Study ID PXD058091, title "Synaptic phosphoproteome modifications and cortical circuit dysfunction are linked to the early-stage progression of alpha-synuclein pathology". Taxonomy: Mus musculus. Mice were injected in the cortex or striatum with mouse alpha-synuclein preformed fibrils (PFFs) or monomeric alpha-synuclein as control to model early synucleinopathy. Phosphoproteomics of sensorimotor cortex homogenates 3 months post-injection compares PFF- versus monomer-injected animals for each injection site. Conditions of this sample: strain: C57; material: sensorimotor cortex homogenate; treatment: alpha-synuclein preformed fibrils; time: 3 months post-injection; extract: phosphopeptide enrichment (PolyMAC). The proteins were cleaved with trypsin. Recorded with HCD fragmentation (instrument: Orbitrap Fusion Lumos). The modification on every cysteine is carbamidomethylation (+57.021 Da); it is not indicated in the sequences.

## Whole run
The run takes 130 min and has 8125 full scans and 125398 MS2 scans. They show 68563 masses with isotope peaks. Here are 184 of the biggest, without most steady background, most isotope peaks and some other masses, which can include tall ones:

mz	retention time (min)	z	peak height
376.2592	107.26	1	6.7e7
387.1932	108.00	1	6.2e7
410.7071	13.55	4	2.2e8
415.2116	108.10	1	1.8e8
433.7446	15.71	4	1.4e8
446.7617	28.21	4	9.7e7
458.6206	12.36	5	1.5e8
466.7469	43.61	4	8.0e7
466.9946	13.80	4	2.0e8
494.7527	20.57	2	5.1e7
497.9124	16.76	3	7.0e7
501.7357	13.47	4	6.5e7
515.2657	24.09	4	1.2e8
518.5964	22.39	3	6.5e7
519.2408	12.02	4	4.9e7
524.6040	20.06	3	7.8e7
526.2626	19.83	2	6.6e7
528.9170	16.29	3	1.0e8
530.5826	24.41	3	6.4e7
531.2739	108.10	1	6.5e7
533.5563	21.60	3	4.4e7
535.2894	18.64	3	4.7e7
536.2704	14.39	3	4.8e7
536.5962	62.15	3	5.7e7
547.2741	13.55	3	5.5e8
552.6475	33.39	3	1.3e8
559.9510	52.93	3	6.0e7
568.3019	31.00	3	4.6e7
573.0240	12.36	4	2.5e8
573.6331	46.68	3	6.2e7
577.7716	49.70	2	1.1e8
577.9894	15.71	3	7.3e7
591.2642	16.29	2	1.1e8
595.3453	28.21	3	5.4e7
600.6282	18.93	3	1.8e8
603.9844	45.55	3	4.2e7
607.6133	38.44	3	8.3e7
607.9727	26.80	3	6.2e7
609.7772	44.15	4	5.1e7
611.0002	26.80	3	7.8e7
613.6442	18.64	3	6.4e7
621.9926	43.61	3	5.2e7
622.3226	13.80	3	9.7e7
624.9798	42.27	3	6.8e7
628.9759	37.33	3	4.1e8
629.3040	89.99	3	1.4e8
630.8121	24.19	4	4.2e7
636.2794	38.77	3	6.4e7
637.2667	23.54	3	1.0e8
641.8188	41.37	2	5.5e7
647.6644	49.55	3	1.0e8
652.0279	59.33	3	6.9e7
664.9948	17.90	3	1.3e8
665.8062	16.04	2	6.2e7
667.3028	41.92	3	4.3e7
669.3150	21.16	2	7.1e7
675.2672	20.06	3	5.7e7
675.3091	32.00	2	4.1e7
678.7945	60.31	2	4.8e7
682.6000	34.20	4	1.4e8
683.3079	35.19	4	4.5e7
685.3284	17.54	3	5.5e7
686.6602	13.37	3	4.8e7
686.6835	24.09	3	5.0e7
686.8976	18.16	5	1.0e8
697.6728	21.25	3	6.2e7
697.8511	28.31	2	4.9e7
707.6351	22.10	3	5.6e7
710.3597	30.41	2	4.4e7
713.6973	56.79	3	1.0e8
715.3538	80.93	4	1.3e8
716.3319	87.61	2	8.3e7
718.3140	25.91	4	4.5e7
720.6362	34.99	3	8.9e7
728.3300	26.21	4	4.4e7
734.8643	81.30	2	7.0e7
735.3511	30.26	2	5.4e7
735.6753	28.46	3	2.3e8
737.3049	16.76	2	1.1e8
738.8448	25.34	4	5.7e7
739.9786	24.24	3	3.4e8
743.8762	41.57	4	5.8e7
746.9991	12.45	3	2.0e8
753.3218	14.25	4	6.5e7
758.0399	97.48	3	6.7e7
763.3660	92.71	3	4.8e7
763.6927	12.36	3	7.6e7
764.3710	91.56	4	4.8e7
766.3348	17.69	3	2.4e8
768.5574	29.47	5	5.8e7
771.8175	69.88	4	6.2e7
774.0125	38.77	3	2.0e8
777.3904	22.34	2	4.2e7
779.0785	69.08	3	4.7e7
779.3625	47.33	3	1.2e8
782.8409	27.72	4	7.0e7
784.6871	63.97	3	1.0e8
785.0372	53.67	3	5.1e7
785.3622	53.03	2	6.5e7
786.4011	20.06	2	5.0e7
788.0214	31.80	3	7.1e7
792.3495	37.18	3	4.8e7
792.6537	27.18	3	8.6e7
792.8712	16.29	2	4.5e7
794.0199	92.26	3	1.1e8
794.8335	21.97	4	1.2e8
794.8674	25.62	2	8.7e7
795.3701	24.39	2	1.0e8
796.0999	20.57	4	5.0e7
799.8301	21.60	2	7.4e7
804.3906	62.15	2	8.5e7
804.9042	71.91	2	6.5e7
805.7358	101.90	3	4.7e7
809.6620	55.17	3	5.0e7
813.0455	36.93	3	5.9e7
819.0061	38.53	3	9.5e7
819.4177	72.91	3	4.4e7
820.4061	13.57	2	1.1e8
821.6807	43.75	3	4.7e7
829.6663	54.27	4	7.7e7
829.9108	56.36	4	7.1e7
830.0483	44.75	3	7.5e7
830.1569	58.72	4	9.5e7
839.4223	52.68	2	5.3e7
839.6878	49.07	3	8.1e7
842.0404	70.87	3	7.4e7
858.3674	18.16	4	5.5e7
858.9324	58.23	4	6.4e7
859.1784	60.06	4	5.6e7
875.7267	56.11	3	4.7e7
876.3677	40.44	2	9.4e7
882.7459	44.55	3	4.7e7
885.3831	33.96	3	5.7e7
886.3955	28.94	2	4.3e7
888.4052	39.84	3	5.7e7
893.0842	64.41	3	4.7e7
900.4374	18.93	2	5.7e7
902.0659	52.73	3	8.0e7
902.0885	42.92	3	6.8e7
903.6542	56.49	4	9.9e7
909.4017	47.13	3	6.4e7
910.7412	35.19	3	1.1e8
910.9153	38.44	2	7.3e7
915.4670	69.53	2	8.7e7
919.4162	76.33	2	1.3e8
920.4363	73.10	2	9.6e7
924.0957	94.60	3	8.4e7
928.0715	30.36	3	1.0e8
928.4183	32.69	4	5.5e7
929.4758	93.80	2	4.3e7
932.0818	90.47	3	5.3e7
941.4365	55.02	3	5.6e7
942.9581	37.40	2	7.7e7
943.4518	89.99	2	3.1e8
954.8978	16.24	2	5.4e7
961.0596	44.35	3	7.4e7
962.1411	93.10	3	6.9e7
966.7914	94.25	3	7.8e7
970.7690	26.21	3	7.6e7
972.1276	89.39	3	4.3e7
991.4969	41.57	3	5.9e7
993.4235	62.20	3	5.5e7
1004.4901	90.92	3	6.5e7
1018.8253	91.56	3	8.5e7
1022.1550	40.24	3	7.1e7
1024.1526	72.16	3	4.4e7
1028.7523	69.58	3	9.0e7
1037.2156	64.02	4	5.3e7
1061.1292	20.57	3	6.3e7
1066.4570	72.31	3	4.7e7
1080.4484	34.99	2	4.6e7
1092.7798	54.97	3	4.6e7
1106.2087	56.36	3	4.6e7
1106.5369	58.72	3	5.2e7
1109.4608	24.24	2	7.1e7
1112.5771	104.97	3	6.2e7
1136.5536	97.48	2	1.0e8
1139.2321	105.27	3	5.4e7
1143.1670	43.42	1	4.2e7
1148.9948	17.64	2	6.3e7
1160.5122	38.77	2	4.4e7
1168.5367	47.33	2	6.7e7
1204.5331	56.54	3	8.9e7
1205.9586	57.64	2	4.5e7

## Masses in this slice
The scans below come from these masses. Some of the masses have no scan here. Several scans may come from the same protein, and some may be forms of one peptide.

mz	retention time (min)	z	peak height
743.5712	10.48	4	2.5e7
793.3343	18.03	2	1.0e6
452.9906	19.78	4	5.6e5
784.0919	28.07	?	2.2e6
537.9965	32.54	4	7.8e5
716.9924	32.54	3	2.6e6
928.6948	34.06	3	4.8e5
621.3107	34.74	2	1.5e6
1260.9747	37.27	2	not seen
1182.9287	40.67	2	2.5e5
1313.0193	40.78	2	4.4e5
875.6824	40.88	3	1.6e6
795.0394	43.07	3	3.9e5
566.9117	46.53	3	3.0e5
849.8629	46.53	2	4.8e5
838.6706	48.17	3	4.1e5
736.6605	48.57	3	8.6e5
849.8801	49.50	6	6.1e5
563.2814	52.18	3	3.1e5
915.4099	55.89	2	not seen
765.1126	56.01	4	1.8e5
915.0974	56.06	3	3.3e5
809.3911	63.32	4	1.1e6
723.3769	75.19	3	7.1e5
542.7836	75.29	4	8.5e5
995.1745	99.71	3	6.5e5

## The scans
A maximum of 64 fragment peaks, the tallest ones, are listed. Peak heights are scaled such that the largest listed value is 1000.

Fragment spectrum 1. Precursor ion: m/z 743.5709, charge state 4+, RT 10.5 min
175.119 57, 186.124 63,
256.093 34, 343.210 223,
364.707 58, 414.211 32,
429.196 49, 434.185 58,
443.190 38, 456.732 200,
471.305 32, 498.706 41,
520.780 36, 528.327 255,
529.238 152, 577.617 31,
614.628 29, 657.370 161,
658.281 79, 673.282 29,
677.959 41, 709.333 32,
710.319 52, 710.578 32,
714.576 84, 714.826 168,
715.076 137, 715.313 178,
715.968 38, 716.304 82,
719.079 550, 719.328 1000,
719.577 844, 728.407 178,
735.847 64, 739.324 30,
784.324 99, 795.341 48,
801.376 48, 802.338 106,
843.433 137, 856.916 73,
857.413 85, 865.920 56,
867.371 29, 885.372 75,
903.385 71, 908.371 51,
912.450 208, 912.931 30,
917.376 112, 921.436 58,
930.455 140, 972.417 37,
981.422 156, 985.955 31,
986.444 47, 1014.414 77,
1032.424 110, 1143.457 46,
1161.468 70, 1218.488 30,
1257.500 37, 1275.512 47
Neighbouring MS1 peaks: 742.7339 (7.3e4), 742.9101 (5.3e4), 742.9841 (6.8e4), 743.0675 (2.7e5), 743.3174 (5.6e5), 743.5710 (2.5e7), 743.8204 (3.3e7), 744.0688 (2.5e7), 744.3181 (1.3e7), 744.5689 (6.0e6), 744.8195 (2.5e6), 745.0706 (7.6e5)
First choice: GERQGS[+79.9663]SAGSSSSYGQHGSGSRQSLGHSR (confidence 0.50)
Ion assignments:
- y(1), 175.119
- y(16)^2, 857.413
- b(11)-98, 986.444
- prec-98^4, 719.079
- prec-17^4, 739.324
- prec-98^4 13C, 719.328
- prec-98^4 13C2, 719.577

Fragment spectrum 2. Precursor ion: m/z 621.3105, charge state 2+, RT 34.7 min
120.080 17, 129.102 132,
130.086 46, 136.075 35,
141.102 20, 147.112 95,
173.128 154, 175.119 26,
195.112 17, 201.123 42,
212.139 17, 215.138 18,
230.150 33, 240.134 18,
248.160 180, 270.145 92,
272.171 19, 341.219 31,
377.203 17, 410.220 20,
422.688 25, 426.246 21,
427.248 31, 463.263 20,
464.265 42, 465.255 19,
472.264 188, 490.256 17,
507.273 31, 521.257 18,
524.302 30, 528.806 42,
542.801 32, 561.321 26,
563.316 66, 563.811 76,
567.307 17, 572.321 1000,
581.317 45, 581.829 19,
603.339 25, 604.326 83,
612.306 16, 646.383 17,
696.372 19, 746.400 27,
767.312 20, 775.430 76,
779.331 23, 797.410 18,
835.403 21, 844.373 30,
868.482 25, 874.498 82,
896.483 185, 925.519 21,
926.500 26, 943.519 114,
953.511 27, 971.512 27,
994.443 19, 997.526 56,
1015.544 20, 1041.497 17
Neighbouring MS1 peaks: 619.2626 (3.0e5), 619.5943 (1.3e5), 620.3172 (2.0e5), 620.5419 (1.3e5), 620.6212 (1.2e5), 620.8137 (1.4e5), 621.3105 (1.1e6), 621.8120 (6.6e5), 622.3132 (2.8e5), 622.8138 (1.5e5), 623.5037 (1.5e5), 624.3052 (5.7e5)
First choice: SLS[+79.9663]VERLETK (confidence 0.99)
From: Tyrosine-protein phosphatase non-receptor type 3 (Ptpn3, A2ALK8)
Ion assignments:
- y(1), 147.112
- y(2), 248.160
- y(3), 377.203
- y(5), 646.383
- y(6), 775.430
- y(7), 874.498
- y(8), 1041.497
- y(8)^2, 521.257
- b(2), 201.123
- y(1)-18, 129.102
- y(1)-17, 130.086
- y(2)-18, 230.150
- y(8)-98, 943.519
- y(8)-98^2, 472.264
- y(9)-98^2, 528.806
- b(3)-98, 270.145
- b(8)-98, 896.483
- b(9)-98, 997.526
- a(2), 173.128
- prec-98^2, 572.321
- prec-18^2, 612.306

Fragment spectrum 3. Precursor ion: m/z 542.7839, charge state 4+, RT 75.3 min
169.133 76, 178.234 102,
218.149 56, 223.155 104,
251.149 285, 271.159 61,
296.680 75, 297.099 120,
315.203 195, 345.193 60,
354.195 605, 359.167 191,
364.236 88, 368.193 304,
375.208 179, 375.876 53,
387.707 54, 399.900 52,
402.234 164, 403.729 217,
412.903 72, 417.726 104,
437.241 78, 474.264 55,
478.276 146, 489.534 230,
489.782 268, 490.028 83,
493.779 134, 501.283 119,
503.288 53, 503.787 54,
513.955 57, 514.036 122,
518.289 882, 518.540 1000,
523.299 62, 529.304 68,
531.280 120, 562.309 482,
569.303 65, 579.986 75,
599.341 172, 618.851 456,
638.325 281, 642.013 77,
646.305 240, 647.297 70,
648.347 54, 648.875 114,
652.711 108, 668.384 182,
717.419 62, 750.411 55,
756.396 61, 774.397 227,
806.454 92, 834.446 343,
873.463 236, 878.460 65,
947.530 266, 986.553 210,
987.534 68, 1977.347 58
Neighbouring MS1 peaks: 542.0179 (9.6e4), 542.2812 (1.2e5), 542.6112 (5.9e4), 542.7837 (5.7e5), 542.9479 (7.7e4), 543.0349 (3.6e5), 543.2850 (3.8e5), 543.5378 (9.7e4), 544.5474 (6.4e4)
First choice: DSRPLS[+79.9663]PVLHLVKDESPAK (confidence 0.99)
From: SEC24 homolog B, COPII coat complex component (Sec24b, Q80ZX0)
Ion assignments:
- y(2), 218.149
- y(3), 315.203
- y(4), 402.234
- y(5), 531.280
- y(6), 646.305
- y(7), 774.397
- y(7)^2, 387.707
- y(8), 873.463
- y(8)^2, 437.241
- y(9), 986.553
- y(9)^2, 493.779
- y(10)^2, 562.309
- y(10)^3, 375.208
- y(11)^2, 618.851
- y(11)^3, 412.903
- y(12)^2, 668.384
- y(13)^3, 478.276
- b(3), 359.167
- b(5), 569.303
- y(7)-18, 756.396
- b(6)-98, 638.325
- b(7)-98^2, 368.193
- b(8)-98, 834.446
- b(8)-98^2, 417.726
- b(9)-98, 947.530
- b(9)-98^2, 474.264
- b(11)-98^2, 599.341
- b(12)-98^2, 648.875
- prec-98^4, 518.289
- int LH-28, 223.155
- int LH, 251.149
- int LHL, 364.236
- prec-98^4 13C, 518.540

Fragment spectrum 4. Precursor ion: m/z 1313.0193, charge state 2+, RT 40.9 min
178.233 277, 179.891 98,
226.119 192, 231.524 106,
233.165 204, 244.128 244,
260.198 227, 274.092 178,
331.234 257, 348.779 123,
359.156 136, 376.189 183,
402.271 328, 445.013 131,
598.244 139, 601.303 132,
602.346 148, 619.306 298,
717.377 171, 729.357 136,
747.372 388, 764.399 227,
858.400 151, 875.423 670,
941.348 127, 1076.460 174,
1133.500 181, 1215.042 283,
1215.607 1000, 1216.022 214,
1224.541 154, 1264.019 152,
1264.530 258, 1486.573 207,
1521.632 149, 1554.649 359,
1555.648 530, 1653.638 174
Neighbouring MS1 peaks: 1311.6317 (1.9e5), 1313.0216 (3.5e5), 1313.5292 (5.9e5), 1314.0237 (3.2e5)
First choice: FIDKDQQPS[+79.9663]GS[+79.9663]EGEDDDAEAALK (confidence 0.99)
From: THUMP domain-containing protein 1 (Thumpd1, Q99J36)
Ion assignments:
- y(2), 260.198
- y(3), 331.234
- y(4), 402.271
- y(6), 602.346
- y(7), 717.377
- y(10), 1076.460
- y(11), 1133.500
- y(14), 1486.573
- b(3), 376.189
- b(5), 619.306
- b(6), 747.372
- b(7), 875.423
- b(5)-18, 601.303
- b(6)-18, 729.357
- b(7)-17, 858.400
- a(2), 233.165
- prec-98^2, 1264.019
- int QP, 226.119
- int DK, 244.128
- int DKD, 359.156
- prec-98^2 13C, 1264.530

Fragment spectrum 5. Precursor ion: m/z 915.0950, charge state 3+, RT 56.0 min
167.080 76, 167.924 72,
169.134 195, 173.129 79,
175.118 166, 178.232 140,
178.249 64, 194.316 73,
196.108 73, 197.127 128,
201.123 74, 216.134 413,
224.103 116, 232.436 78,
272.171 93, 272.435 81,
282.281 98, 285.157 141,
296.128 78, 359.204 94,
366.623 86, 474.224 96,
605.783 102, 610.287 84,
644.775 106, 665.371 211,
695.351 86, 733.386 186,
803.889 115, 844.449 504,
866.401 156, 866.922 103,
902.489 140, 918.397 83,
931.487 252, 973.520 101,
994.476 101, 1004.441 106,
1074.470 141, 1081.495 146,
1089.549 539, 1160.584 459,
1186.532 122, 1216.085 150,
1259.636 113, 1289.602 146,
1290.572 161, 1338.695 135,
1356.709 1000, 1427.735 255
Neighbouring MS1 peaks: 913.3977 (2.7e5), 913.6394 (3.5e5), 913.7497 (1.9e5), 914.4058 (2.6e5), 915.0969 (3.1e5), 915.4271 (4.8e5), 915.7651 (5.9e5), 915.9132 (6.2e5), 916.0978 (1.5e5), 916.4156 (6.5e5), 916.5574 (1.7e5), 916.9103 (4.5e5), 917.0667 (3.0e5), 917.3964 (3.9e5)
First choice: SKSFDYGNLS[+79.9663]HAPVAGTSPSTLSPSR (confidence 0.55) / SKS[+79.9663]FDYGNLSHAPVAGTSPSTLSPSR (confidence 0.30)
Too few site-determining ions to place the modification firmly.
From: Transcription factor HIVEP2 (Hivep2, Q3UHF7)
Ion assignments, taking the likeliest candidate:
- y(1), 175.118
- y(3), 359.204
- y(8), 844.449
- y(9), 931.487
- y(11), 1089.549
- y(12), 1160.584
- y(13), 1259.636
- y(14), 1356.709
- y(15), 1427.735
- y(17)^2, 866.401
- b(2), 216.134
- y(14)-18, 1338.695
- b(3)-18, 285.157
- b(10)-98, 1081.495
- b(12)-98, 1289.602
- int PV-28, 169.134
- int LS-28, 173.129
- int PV, 197.127
- int LS, 201.123

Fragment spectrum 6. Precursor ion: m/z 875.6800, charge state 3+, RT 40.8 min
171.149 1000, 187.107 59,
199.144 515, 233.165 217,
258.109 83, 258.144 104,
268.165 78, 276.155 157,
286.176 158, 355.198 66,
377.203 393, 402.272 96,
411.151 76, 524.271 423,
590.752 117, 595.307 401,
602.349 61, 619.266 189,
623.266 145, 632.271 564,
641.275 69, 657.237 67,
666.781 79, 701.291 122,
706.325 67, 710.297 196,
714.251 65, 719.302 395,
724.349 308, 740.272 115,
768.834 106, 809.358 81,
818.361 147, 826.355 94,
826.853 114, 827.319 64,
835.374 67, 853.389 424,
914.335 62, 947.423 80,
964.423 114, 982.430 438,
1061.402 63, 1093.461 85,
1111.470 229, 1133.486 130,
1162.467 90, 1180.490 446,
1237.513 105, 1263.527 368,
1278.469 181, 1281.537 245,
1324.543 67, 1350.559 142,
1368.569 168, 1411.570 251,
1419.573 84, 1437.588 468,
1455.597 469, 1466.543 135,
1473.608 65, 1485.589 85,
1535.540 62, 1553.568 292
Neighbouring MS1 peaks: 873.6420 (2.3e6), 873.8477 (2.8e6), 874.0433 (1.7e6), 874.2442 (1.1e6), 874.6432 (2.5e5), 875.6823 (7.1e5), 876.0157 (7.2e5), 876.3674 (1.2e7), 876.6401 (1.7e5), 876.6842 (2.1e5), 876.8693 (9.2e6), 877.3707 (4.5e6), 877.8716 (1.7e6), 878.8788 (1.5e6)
The same neutral mass as scan 4, at another charge and at about the same time. Shared peaks include scan 4's y(4), y(6) and y(11).
First choice: FIDKDQQPS[+79.9663]GS[+79.9663]EGEDDDAEAALK (confidence 0.60)
From: THUMP domain-containing protein 1 (Thumpd1, Q99J36), if the peptide is right
Ion assignments:
- y(4), 402.272
- y(6), 602.349
- y(9), 947.423
- y(11), 1133.486
- y(12)-17^2, 623.266
- a(2), 233.165

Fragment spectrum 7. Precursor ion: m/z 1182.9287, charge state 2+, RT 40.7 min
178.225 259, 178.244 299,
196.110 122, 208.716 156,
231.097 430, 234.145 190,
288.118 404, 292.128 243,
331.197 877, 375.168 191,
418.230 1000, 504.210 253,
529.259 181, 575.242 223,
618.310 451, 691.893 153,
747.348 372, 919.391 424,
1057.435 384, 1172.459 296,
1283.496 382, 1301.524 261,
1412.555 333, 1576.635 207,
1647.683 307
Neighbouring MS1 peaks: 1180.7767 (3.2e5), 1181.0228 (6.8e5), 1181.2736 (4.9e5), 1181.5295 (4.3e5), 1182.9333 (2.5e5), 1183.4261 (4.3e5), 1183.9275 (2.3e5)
First choice: TEGYAAFQEDS[+79.9663]S[+79.9663]GDEAESPSK (confidence 0.90)
From: RalA-binding protein 1 (Ralbp1, Q62172)
Ion assignments:
- y(2), 234.145
- y(3), 331.197
- y(4), 418.230
- y(6), 618.310
- y(7), 747.348
- y(9), 919.391
- b(2), 231.097
- b(3), 288.118
- y(5)-18, 529.259
- b(5)-18, 504.210
- b(6)-18, 575.242
- int GYA, 292.128

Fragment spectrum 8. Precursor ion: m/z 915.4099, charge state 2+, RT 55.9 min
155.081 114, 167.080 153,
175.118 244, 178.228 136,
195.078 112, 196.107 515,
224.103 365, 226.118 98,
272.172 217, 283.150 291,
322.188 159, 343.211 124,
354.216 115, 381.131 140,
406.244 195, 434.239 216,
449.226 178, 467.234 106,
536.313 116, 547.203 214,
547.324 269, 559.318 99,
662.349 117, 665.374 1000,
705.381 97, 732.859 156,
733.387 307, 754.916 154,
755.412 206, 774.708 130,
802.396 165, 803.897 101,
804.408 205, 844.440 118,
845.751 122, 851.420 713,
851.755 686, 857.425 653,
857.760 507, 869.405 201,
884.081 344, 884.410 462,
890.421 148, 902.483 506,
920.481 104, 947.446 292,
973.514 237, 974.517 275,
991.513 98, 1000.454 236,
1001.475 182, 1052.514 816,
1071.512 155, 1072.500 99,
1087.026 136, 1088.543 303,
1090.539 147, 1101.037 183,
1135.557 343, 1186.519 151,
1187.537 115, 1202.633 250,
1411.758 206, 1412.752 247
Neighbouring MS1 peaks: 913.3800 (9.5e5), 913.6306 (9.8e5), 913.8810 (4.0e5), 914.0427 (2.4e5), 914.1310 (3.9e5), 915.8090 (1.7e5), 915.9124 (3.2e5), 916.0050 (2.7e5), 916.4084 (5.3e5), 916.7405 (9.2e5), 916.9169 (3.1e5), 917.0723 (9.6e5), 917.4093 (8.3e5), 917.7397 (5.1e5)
First choice: unassigned

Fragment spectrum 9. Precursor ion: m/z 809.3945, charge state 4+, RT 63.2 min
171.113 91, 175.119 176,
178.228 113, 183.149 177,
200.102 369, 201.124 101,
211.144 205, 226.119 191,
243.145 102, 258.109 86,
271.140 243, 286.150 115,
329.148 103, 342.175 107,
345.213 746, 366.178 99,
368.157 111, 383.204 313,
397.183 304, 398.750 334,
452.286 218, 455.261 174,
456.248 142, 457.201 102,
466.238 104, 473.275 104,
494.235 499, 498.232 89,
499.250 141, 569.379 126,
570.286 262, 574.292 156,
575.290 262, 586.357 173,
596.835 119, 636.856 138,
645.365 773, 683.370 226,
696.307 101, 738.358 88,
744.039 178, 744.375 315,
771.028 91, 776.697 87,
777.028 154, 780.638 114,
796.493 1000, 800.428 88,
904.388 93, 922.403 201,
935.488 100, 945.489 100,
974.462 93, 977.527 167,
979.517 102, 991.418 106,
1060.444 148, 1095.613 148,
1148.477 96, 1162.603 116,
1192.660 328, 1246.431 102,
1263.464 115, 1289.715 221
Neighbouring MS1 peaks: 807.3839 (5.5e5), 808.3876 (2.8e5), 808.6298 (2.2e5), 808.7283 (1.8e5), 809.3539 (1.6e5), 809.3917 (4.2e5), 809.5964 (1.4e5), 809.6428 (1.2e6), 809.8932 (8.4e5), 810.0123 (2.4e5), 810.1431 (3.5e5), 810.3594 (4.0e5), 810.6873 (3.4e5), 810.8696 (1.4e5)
First choice: GAAAADLLSSS[+79.9663]PESQHGGTQPPGGGQPLLQPTK (confidence 0.55) / GAAAADLLSS[+79.9663]SPESQHGGTQPPGGGQPLLQPTK (confidence 0.10) / GAAAADLLSSSPES[+79.9663]QHGGTQPPGGGQPLLQPTK (confidence 0.10) / GAAAADLLS[+79.9663]SSPESQHGGTQPPGGGQPLLQPTK (confidence 0.10)
Too few site-determining ions to place the modification firmly.
From: Tyrosine-protein phosphatase non-receptor type 23 (Ptpn23, Q6PB44)
Ion assignments, taking the likeliest candidate:
- y(3), 345.213
- y(4), 473.275
- y(5), 586.357
- y(7), 796.493
- y(7)^2, 398.750
- y(11), 1095.613
- y(12), 1192.660
- y(12)^2, 596.835
- y(13), 1289.715
- y(13)^2, 645.365
- b(3), 200.102
- b(4), 271.140
- b(5), 342.175
- b(6), 457.201
- b(7), 570.286
- b(8), 683.370
- y(4)-18, 455.261
- y(4)-17, 456.248
- y(13)-17^2, 636.856
- a(4), 243.145
- int PL-28, 183.149
- int LS, 201.124
- int PL, 211.144
- int QP, 226.119
- int AAD, 258.109
- int PPGGG, 366.178
- int PGGGQ, 397.183
- int QPLL, 452.286
- int PPGGGQ, 494.235

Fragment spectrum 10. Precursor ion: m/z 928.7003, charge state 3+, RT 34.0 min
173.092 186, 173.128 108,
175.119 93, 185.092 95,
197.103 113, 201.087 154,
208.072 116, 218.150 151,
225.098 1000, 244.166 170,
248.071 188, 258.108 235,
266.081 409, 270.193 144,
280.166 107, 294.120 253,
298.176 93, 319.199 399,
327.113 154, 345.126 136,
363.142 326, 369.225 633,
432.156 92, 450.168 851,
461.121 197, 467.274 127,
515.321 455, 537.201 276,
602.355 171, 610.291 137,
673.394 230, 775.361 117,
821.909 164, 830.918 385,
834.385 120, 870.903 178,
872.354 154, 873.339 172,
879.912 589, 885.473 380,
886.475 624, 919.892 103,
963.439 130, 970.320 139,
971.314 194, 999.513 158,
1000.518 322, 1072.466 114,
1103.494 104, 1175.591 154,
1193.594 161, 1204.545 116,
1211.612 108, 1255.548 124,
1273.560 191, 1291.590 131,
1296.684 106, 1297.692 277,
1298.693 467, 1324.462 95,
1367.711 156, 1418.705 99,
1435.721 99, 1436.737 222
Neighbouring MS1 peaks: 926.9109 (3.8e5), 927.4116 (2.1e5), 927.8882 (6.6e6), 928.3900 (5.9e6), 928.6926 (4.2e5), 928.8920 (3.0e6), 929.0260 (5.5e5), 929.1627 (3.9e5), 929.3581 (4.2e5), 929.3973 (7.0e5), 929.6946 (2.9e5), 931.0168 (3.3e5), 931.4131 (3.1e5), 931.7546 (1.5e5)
First choice: unassigned

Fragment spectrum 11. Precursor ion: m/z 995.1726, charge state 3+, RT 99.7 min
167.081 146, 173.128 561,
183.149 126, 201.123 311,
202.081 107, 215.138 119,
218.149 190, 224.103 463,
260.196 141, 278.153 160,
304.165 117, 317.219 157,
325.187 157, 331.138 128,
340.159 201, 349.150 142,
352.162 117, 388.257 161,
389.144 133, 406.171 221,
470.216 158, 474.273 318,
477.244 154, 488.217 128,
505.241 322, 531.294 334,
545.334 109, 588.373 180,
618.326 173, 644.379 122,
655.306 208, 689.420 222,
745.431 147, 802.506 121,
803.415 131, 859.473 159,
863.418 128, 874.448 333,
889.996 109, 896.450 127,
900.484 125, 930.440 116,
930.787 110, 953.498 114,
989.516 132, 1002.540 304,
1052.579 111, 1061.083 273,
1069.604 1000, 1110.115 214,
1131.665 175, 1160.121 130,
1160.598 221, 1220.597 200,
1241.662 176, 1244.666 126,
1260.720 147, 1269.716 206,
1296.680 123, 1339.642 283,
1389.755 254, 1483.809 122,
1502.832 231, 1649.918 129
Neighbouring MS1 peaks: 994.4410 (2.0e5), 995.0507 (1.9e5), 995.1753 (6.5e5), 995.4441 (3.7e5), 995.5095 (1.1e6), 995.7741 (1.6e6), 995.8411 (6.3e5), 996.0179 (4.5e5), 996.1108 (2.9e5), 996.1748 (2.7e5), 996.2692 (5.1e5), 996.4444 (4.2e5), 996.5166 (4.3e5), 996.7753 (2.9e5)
First choice: AGS[+79.9663]PGSEVVTLQQFLEESNKLTSIQLK (confidence 0.80) / AGSPGS[+79.9663]EVVTLQQFLEESNKLTSIQLK (confidence 0.10)
Too few site-determining ions to place the modification firmly.
From: Girdin (Ccdc88a, Q5SNZ0)
Ion assignments, taking the likeliest candidate:
- y(2), 260.196
- y(3), 388.257
- y(5), 588.373
- y(6), 689.420
- y(7), 802.506
- y(10), 1131.665
- y(11), 1260.720
- y(12), 1389.755
- y(13), 1502.832
- y(14), 1649.918
- y(19)^2, 1110.115
- b(5)-98, 352.162
- prec-17^3, 989.516

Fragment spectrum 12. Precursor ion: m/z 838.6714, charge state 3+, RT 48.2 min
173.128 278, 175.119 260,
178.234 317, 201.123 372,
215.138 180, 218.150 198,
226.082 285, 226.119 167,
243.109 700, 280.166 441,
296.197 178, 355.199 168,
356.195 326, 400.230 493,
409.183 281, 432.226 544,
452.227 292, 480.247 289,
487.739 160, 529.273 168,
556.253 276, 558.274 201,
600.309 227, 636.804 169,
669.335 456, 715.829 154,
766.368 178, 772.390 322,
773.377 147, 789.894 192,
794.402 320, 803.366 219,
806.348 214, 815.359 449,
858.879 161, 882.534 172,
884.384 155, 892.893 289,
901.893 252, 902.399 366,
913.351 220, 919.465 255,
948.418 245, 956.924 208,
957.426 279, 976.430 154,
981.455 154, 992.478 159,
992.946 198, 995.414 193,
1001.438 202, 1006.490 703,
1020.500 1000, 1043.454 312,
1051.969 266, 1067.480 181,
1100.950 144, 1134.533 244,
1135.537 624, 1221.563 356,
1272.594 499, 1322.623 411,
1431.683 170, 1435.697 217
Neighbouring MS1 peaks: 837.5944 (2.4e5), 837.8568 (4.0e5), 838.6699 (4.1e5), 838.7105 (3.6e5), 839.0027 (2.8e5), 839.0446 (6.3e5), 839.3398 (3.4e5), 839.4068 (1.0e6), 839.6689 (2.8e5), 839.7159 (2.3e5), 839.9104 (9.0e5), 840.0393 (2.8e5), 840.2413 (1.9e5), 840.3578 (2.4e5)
First choice: DGVHFLPHASSSAQS[+79.9663]PCGS[+79.9663]PGMK (confidence 0.50) / DGVHFLPHASSS[+79.9663]AQSPCGS[+79.9663]PGMK (confidence 0.20) / DGVHFLPHASS[+79.9663]SAQSPCGS[+79.9663]PGMK (confidence 0.10) / DGVHFLPHAS[+79.9663]SSAQSPCGS[+79.9663]PGMK (confidence 0.10)
Too few site-determining ions to place the modification firmly.
From: Girdin (Ccdc88a, Q5SNZ0)
Ion assignments, taking the likeliest candidate:
- y(4), 432.226
- b(4), 409.183
- b(5), 556.253
- b(6), 669.335
- b(8)^2, 452.227
- b(9)^2, 487.739
- y(6)-98, 558.274
- y(8)-98, 815.359

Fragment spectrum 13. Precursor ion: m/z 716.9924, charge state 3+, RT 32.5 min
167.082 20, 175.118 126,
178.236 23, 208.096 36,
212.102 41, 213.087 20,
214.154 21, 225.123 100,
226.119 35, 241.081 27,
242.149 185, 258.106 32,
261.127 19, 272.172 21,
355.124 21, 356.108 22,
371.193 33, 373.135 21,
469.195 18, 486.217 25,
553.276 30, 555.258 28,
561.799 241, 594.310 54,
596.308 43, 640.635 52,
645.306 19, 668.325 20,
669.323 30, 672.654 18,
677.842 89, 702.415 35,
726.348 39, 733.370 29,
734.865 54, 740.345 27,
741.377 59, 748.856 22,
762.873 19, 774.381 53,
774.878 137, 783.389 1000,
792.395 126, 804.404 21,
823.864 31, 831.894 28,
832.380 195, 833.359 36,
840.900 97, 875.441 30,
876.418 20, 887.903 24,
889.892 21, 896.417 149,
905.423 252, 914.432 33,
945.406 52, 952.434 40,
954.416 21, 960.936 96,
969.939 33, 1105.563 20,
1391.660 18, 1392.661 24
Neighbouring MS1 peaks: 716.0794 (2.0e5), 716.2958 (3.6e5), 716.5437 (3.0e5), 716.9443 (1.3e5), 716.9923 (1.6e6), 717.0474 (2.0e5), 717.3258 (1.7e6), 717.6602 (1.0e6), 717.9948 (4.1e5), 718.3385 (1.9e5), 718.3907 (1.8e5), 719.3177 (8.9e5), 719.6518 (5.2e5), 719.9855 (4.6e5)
First choice: LQEDPNYS[+79.9663]PQRFPNAHR (confidence 0.99)
From: Large proline-rich protein BAG6 (Bag6, Q9Z1R2)
Ion assignments:
- y(1), 175.118
- y(5), 594.310
- y(6), 741.377
- y(9)^2, 561.799
- y(10)^2, 645.306
- y(13)^2, 832.380
- y(14)^2, 889.892
- y(15)^2, 954.416
- b(2), 242.149
- b(3), 371.193
- b(4), 486.217
- y(9)-17, 1105.563
- y(9)-17^2, 553.276
- y(10)-98^2, 596.308
- y(11)-98^2, 677.842
- y(12)-98^2, 734.865
- y(13)-98^2, 783.389
- y(13)-17^2, 823.864
- y(14)-98^2, 840.900
- y(15)-98^2, 905.423
- y(15)-18^2, 945.406
- b(2)-17, 225.123
- b(4)-17, 469.195
- a(2), 214.154
- int PN, 212.102
- int DP, 213.087
- int PQ, 226.119
- int QE, 258.106
- int QED-18, 355.124
- int QED, 373.135

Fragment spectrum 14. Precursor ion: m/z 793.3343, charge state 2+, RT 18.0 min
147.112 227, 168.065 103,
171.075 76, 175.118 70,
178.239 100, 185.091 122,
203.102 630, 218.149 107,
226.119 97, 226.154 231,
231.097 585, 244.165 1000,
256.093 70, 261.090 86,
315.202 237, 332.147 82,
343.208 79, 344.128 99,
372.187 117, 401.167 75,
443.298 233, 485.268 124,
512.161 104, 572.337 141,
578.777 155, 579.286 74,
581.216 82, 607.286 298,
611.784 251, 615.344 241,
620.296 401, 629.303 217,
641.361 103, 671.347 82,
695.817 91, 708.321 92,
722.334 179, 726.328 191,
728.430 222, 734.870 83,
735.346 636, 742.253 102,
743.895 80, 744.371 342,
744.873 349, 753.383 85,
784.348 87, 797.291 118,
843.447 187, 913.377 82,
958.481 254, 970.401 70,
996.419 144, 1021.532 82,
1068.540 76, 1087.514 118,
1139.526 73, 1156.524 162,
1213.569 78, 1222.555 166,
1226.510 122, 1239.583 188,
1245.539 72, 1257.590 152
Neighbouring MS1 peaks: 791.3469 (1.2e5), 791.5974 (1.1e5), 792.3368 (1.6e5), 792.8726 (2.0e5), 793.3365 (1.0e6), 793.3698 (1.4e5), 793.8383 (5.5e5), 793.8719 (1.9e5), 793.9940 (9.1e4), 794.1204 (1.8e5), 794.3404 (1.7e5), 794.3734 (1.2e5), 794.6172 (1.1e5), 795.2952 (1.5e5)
First choice: TETS[+79.9663]EDDLGDKAPK (confidence 0.99)
From: Receptor expression-enhancing protein 2 (Reep2, Q8VCD6)
Ion assignments:
- y(1), 147.112
- y(2), 244.165
- y(3), 315.202
- y(4), 443.298
- y(6), 615.344
- y(7), 728.430
- y(8), 843.447
- y(9), 958.481
- y(10), 1087.514
- b(2), 231.097
- b(3), 332.147
- y(2)-18, 226.154
- y(11)-98^2, 578.777
- y(12)-98, 1257.590
- y(12)-98^2, 629.303
- b(4)-98, 401.167
- a(2), 203.102
- int GDKA, 372.187

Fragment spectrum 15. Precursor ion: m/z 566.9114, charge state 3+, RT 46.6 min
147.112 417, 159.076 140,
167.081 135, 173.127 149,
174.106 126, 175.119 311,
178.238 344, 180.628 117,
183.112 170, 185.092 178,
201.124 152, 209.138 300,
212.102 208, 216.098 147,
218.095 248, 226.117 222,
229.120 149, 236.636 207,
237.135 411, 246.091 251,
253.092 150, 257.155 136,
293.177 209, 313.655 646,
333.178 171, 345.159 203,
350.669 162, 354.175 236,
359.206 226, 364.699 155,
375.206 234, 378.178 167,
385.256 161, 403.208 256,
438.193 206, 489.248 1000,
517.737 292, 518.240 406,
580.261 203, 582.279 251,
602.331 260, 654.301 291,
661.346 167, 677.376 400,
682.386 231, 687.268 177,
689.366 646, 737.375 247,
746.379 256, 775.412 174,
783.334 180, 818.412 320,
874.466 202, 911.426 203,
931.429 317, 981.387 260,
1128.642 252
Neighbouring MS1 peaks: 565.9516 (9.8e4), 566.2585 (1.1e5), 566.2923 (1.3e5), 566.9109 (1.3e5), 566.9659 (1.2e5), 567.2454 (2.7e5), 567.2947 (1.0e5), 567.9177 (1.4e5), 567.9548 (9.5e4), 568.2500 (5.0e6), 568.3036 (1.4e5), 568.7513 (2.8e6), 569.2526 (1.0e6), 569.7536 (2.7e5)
First choice: GGYHGS[+79.9663]LEESLGGPMK (confidence 0.90)
From: Transcription factor HIVEP2 (Hivep2, Q3UHF7)
Ion assignments:
- y(1), 147.112
- y(3), 375.206
- y(5), 489.248
- y(6), 602.331
- y(7), 689.366
- y(8), 818.412
- b(7)-98, 654.301
- b(8)-98, 783.334
- int GGP, 212.102

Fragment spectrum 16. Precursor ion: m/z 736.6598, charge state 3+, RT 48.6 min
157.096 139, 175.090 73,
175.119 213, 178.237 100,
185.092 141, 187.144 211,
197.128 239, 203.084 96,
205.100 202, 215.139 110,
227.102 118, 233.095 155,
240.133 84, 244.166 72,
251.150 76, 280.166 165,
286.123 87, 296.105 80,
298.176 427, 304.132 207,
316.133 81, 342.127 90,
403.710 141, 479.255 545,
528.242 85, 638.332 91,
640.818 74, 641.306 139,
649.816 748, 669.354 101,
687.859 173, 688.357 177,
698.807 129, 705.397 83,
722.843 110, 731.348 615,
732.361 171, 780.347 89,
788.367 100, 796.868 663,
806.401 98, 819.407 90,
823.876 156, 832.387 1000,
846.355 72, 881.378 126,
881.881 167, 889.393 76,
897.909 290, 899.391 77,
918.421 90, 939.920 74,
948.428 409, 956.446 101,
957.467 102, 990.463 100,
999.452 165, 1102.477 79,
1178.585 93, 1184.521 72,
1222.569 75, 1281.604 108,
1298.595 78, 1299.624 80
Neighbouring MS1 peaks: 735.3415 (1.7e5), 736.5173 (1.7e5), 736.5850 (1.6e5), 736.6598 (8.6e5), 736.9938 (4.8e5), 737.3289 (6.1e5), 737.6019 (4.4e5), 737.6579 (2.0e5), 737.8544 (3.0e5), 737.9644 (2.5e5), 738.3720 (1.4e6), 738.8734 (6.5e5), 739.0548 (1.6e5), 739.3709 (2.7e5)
First choice: LTTMAMYPEDHYRGS[+79.9663]LSR (confidence 0.55) / LTTMAMYPEDHYRGSLS[+79.9663]R (confidence 0.45)
Too few site-determining ions to place the modification firmly.
From: Isoform 2 of Mitochondrial Rho GTPase 1 (Rhot1, Q8BG51-2) (or a close relative)
Ion assignments, taking the likeliest candidate:
- y(1), 175.119
- y(7), 918.421
- y(8)^2, 528.242
- y(11)^2, 698.807
- y(12)^2, 780.347
- y(14)^2, 881.378
- b(2), 215.139
- y(8)-98^2, 479.255
- y(11)-98^2, 649.816
- y(12)-98^2, 731.348
- y(13)-98^2, 796.868
- y(14)-98^2, 832.387
- y(15)-98^2, 897.909
- y(16)-98^2, 948.428
- b(2)-18, 197.128
- b(3)-18, 298.176
- a(2), 187.144
- int MA-28, 175.090
- int MA, 203.084
- int TM-28, 205.100
- int PE, 227.102
- int TM, 233.095
- int TMA-18, 286.123
- int TMA, 304.132
- y(14)^2 13C, 881.881

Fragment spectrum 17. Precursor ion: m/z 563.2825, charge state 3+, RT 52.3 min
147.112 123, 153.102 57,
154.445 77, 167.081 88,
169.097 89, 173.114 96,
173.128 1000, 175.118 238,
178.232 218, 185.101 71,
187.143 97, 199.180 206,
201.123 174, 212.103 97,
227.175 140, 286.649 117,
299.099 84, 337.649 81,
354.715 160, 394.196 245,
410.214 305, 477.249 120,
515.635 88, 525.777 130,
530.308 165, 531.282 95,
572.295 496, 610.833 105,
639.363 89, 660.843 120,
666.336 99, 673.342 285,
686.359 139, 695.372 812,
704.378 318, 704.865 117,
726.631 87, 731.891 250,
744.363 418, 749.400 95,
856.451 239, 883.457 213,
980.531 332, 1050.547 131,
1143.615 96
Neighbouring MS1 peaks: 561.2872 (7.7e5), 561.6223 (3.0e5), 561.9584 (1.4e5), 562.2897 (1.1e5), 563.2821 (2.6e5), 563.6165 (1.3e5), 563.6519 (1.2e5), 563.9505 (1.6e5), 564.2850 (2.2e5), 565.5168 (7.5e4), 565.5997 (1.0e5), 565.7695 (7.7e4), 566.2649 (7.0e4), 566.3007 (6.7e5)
First choice: SLPSRS[+79.9663]PPITPNWR (confidence 0.75) / SLPS[+79.9663]RSPPITPNWR (confidence 0.15)
Too few site-determining ions to place the modification firmly.
From: Tyrosine-protein phosphatase non-receptor type 3 (Ptpn3, A2ALK8)
Ion assignments, taking the likeliest candidate:
- y(1), 175.118
- y(4), 572.295
- y(4)^2, 286.649
- y(5), 673.342
- y(8), 980.531
- y(12)^2, 744.363
- b(2), 201.123
- y(12)-98^2, 695.372
- a(2), 173.128
- int PN, 212.103

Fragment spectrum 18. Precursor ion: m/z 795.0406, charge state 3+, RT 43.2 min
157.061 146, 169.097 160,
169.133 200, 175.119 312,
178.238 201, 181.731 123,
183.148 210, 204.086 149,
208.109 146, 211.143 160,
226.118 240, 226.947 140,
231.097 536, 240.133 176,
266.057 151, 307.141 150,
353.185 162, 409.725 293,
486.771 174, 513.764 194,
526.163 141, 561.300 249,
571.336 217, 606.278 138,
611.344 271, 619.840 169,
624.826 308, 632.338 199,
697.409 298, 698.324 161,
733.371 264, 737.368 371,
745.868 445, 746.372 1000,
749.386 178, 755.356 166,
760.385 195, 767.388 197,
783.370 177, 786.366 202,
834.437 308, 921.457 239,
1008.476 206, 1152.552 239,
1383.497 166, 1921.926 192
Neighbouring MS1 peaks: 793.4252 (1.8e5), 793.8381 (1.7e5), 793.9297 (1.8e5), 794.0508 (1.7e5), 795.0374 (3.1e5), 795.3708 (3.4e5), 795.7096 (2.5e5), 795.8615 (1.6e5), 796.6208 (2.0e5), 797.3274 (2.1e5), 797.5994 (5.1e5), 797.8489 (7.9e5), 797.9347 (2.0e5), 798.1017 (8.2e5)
First choice: LPVSVDSS[+79.9663]PPTAGSSSTTASNVNK (confidence 0.65) / LPVSVDS[+79.9663]SPPTAGSSSTTASNVNK (confidence 0.15) / LPVSVDSSPPT[+79.9663]AGSSSTTASNVNK (confidence 0.05)
Too few site-determining ions to place the modification firmly.
From: Girdin (Ccdc88a, Q5SNZ0)
Ion assignments, taking the likeliest candidate:
- y(5), 561.300
- y(6), 632.338
- y(7), 733.371
- y(8), 834.437
- y(9), 921.457
- y(10), 1008.476
- y(12), 1152.552
- b(2), 211.143
- b(6), 611.344
- b(8)-98, 767.388
- a(2), 183.148

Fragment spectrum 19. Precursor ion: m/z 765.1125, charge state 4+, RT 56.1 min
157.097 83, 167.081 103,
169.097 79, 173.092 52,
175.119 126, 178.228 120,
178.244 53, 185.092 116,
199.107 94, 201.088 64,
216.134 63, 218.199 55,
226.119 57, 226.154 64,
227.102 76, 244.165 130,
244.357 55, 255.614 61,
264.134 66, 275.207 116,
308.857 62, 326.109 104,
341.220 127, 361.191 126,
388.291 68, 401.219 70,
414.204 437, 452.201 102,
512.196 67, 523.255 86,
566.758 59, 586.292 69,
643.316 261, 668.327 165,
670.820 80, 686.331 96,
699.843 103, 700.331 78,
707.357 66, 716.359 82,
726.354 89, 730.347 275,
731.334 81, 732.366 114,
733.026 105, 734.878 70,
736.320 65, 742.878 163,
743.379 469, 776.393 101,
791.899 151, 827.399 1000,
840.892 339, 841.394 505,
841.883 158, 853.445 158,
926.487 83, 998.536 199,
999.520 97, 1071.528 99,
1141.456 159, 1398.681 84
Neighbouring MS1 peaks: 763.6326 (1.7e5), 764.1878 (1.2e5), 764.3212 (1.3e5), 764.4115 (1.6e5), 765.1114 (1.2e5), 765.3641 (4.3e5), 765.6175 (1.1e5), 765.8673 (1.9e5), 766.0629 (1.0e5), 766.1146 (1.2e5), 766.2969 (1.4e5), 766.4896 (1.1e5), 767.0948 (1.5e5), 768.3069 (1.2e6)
First choice: SSGNPS[+79.9663]PPALGEGPRPVPPPCVPSGGGAPER (confidence 0.60) / SS[+79.9663]GNPSPPALGEGPRPVPPPCVPSGGGAPER (confidence 0.15) / S[+79.9663]SGNPSPPALGEGPRPVPPPCVPSGGGAPER (confidence 0.10)
Too few site-determining ions to place the modification firmly.
From: Tetratricopeptide repeat protein 9A (Ttc9, Q3V038)
Ion assignments, taking the likeliest candidate:
- y(1), 175.119
- y(3), 401.219
- y(6), 586.292
- y(7), 643.316
- y(8), 730.347
- y(9), 827.399
- y(9)^2, 414.204
- b(17)^2, 840.892
- b(17)-98^2, 791.899
- int GAP, 226.119
- b(17)^2 13C, 841.394

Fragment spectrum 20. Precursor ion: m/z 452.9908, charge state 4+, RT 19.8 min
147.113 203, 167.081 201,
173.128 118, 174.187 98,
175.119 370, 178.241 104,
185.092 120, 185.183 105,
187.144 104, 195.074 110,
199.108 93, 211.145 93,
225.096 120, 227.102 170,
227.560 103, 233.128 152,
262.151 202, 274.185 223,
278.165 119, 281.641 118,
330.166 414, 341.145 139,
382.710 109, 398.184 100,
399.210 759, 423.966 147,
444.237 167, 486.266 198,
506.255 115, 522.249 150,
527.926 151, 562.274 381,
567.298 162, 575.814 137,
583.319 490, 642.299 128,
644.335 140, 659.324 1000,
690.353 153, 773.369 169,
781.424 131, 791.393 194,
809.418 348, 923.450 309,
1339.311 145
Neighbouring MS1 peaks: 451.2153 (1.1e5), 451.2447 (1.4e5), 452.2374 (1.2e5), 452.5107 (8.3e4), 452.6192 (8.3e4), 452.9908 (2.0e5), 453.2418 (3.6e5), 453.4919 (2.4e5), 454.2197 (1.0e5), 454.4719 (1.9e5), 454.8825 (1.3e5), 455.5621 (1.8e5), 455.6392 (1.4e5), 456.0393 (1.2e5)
First choice: VKTDRPLPENPYHSR (confidence 0.99)
From: NADH dehydrogenase [ubiquinone] 1 alpha subcomplex subunit 8 (Ndufa8, Q9DCJ5)
Ion assignments:
- y(1), 175.119
- y(2), 262.151
- y(3), 399.210
- y(4), 562.274
- y(4)^2, 281.641
- y(5), 659.324
- y(5)^2, 330.166
- y(6), 773.369
- y(13)^2, 791.393
- y(13)^3, 527.926
- b(10)^2, 575.814
- y(5)-17, 642.299
- b(2)-17, 211.145
- b(5)-17, 583.319
- b(10)-17^2, 567.298
- int PE-28, 199.108
- int HS, 225.096
- int PE, 227.102
- int PEN, 341.145
- int PYH, 398.184

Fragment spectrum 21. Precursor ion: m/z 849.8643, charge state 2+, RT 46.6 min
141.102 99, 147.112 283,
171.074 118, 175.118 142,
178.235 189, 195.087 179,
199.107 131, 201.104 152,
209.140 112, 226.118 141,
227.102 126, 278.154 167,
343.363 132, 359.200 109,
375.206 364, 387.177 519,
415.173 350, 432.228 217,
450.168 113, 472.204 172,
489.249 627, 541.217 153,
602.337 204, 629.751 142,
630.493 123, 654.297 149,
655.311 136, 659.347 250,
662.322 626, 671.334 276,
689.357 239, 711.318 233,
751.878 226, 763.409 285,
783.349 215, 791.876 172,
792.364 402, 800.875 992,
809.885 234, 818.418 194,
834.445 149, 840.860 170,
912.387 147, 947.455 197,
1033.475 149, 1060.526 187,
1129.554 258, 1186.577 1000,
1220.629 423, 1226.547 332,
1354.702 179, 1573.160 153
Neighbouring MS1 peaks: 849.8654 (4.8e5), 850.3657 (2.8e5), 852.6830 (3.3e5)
The same neutral mass as scan 15, in a different charge state and at about the same time. Recurring here: scan 15's y(1), y(3), y(5), y(6), y(7) and y(8).
First choice: GGYHGS[+79.9663]LEESLGGPMK (confidence 0.99)
From: Transcription factor HIVEP2 (Hivep2, Q3UHF7)
Ion assignments:
- y(1), 147.112
- y(2), 278.154
- y(3), 375.206
- y(4), 432.228
- y(5), 489.249
- y(6), 602.337
- y(7), 689.357
- y(8), 818.418
- y(9), 947.455
- y(10), 1060.526
- y(13)^2, 711.318
- b(4), 415.173
- y(11)-98, 1129.554
- y(12)-98, 1186.577
- y(13)-98^2, 662.322
- b(6)-98, 541.217
- b(7)-98, 654.297
- b(8)-98, 783.349
- b(9)-98, 912.387
- b(13)-98, 1226.547
- a(4), 387.177
- prec-98^2, 800.875
- prec-18^2, 840.860
- int HG, 195.087

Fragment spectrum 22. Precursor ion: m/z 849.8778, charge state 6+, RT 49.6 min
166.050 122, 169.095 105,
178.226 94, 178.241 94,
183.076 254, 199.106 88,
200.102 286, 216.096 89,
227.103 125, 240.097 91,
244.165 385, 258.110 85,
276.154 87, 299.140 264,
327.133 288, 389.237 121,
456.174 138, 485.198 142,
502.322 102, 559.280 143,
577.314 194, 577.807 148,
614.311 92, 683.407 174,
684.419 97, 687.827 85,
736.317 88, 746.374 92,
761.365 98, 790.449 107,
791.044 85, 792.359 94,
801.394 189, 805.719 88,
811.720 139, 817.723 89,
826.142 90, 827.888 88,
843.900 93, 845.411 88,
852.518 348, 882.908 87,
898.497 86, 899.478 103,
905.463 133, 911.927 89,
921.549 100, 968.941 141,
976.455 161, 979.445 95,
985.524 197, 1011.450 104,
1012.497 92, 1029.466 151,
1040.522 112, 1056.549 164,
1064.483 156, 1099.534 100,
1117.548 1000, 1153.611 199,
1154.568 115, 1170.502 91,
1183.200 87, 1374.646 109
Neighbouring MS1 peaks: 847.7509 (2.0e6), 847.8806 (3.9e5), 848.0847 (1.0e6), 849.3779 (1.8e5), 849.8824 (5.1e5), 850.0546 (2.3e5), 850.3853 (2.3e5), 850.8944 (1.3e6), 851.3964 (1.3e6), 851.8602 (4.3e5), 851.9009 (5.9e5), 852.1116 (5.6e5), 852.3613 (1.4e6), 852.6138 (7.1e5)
First choice: none found

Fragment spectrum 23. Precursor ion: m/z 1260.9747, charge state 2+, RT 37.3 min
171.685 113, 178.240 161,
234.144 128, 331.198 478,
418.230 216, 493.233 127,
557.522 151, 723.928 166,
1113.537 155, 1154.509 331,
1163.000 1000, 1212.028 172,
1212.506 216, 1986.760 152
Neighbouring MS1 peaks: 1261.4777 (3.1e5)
First choice: RTEGYAAFQEDS[+79.9663]S[+79.9663]GDEAESPSK (confidence 0.15) / RT[+79.9663]EGYAAFQEDS[+79.9663]SGDEAESPSK (confidence 0.10) / RT[+79.9663]EGYAAFQEDSS[+79.9663]GDEAESPSK (confidence 0.10) / RTEGY[+79.9663]AAFQEDS[+79.9663]SGDEAESPSK (confidence 0.05)
Too few site-determining ions to place the modification firmly.
From: RalA-binding protein 1 (Ralbp1, Q62172), if the peptide is right
Ion assignments, taking the likeliest candidate:
- y(2), 234.144
- y(3), 331.198
- y(4), 418.230

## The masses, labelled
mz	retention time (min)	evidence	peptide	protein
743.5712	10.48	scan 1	GERQGS[+79.9663]SAGSSSSYGQHGSGSRQSLGHSR (uncertain)	-
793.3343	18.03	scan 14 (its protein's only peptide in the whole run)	TETS[+79.9663]EDDLGDKAPK	Reep2 (rests on one peptide)
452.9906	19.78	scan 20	VKTDRPLPENPYHSR	Ndufa8
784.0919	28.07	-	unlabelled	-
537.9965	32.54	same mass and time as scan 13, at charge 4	LQEDPNYS[+79.9663]PQRFPNAHR	Bag6
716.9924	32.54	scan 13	LQEDPNYS[+79.9663]PQRFPNAHR	Bag6
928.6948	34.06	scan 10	unlabelled	-
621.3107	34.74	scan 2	SLS[+79.9663]VERLETK	Ptpn3
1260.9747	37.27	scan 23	RTEGYAAFQEDS[+79.9663]S[+79.9663]GDEAESPSK (only a guess)	Ralbp1, if the peptide is right
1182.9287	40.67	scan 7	TEGYAAFQEDS[+79.9663]S[+79.9663]GDEAESPSK	Ralbp1
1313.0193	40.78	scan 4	FIDKDQQPS[+79.9663]GS[+79.9663]EGEDDDAEAALK	Thumpd1
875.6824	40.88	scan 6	FIDKDQQPS[+79.9663]GS[+79.9663]EGEDDDAEAALK (uncertain)	Thumpd1, if the peptide is right
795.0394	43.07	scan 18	LPVSVDSS[+79.9663]PPTAGSSSTTASNVNK (site uncertain)	Ccdc88a
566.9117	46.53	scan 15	GGYHGS[+79.9663]LEESLGGPMK	Hivep2
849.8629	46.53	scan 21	GGYHGS[+79.9663]LEESLGGPMK	Hivep2
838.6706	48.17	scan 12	DGVHFLPHASSSAQS[+79.9663]PCGS[+79.9663]PGMK (site uncertain)	Ccdc88a
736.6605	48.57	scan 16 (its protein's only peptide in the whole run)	LTTMAMYPEDHYRGS[+79.9663]LSR (site uncertain)	Rhot1 (or a close relative) (rests on one peptide)
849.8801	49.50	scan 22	unlabelled	-
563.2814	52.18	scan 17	SLPSRS[+79.9663]PPITPNWR (site uncertain)	Ptpn3
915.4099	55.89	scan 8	unlabelled	-
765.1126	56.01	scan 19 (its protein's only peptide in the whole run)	SSGNPS[+79.9663]PPALGEGPRPVPPPCVPSGGGAPER (site uncertain)	Ttc9 (rests on one peptide)
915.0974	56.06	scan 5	SKSFDYGNLS[+79.9663]HAPVAGTSPSTLSPSR (site uncertain)	Hivep2
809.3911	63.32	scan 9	GAAAADLLSSS[+79.9663]PESQHGGTQPPGGGQPLLQPTK (site uncertain)	Ptpn23
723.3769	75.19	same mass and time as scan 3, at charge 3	DSRPLS[+79.9663]PVLHLVKDESPAK	Sec24b
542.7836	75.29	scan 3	DSRPLS[+79.9663]PVLHLVKDESPAK	Sec24b
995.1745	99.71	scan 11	AGS[+79.9663]PGSEVVTLQQFLEESNKLTSIQLK (site uncertain)	Ccdc88a

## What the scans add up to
- Scans 2 and 17: 2 peptides of Tyrosine-protein phosphatase non-receptor type 3 (Ptpn3, A2ALK8). These scans cover residues 357-380 of its 913 residues.
- Scans 5, 15 and 21: 2 peptides of Transcription factor HIVEP2 (Hivep2, Q3UHF7). These scans cover residues 309-324 and 1040-1065 of its 2430 residues.
- Scans 11, 12 and 18: 3 peptides of Girdin (Ccdc88a, Q5SNZ0). These scans cover residues 219-241, 1675-1701 and 1833-1856 of its 1873 residues.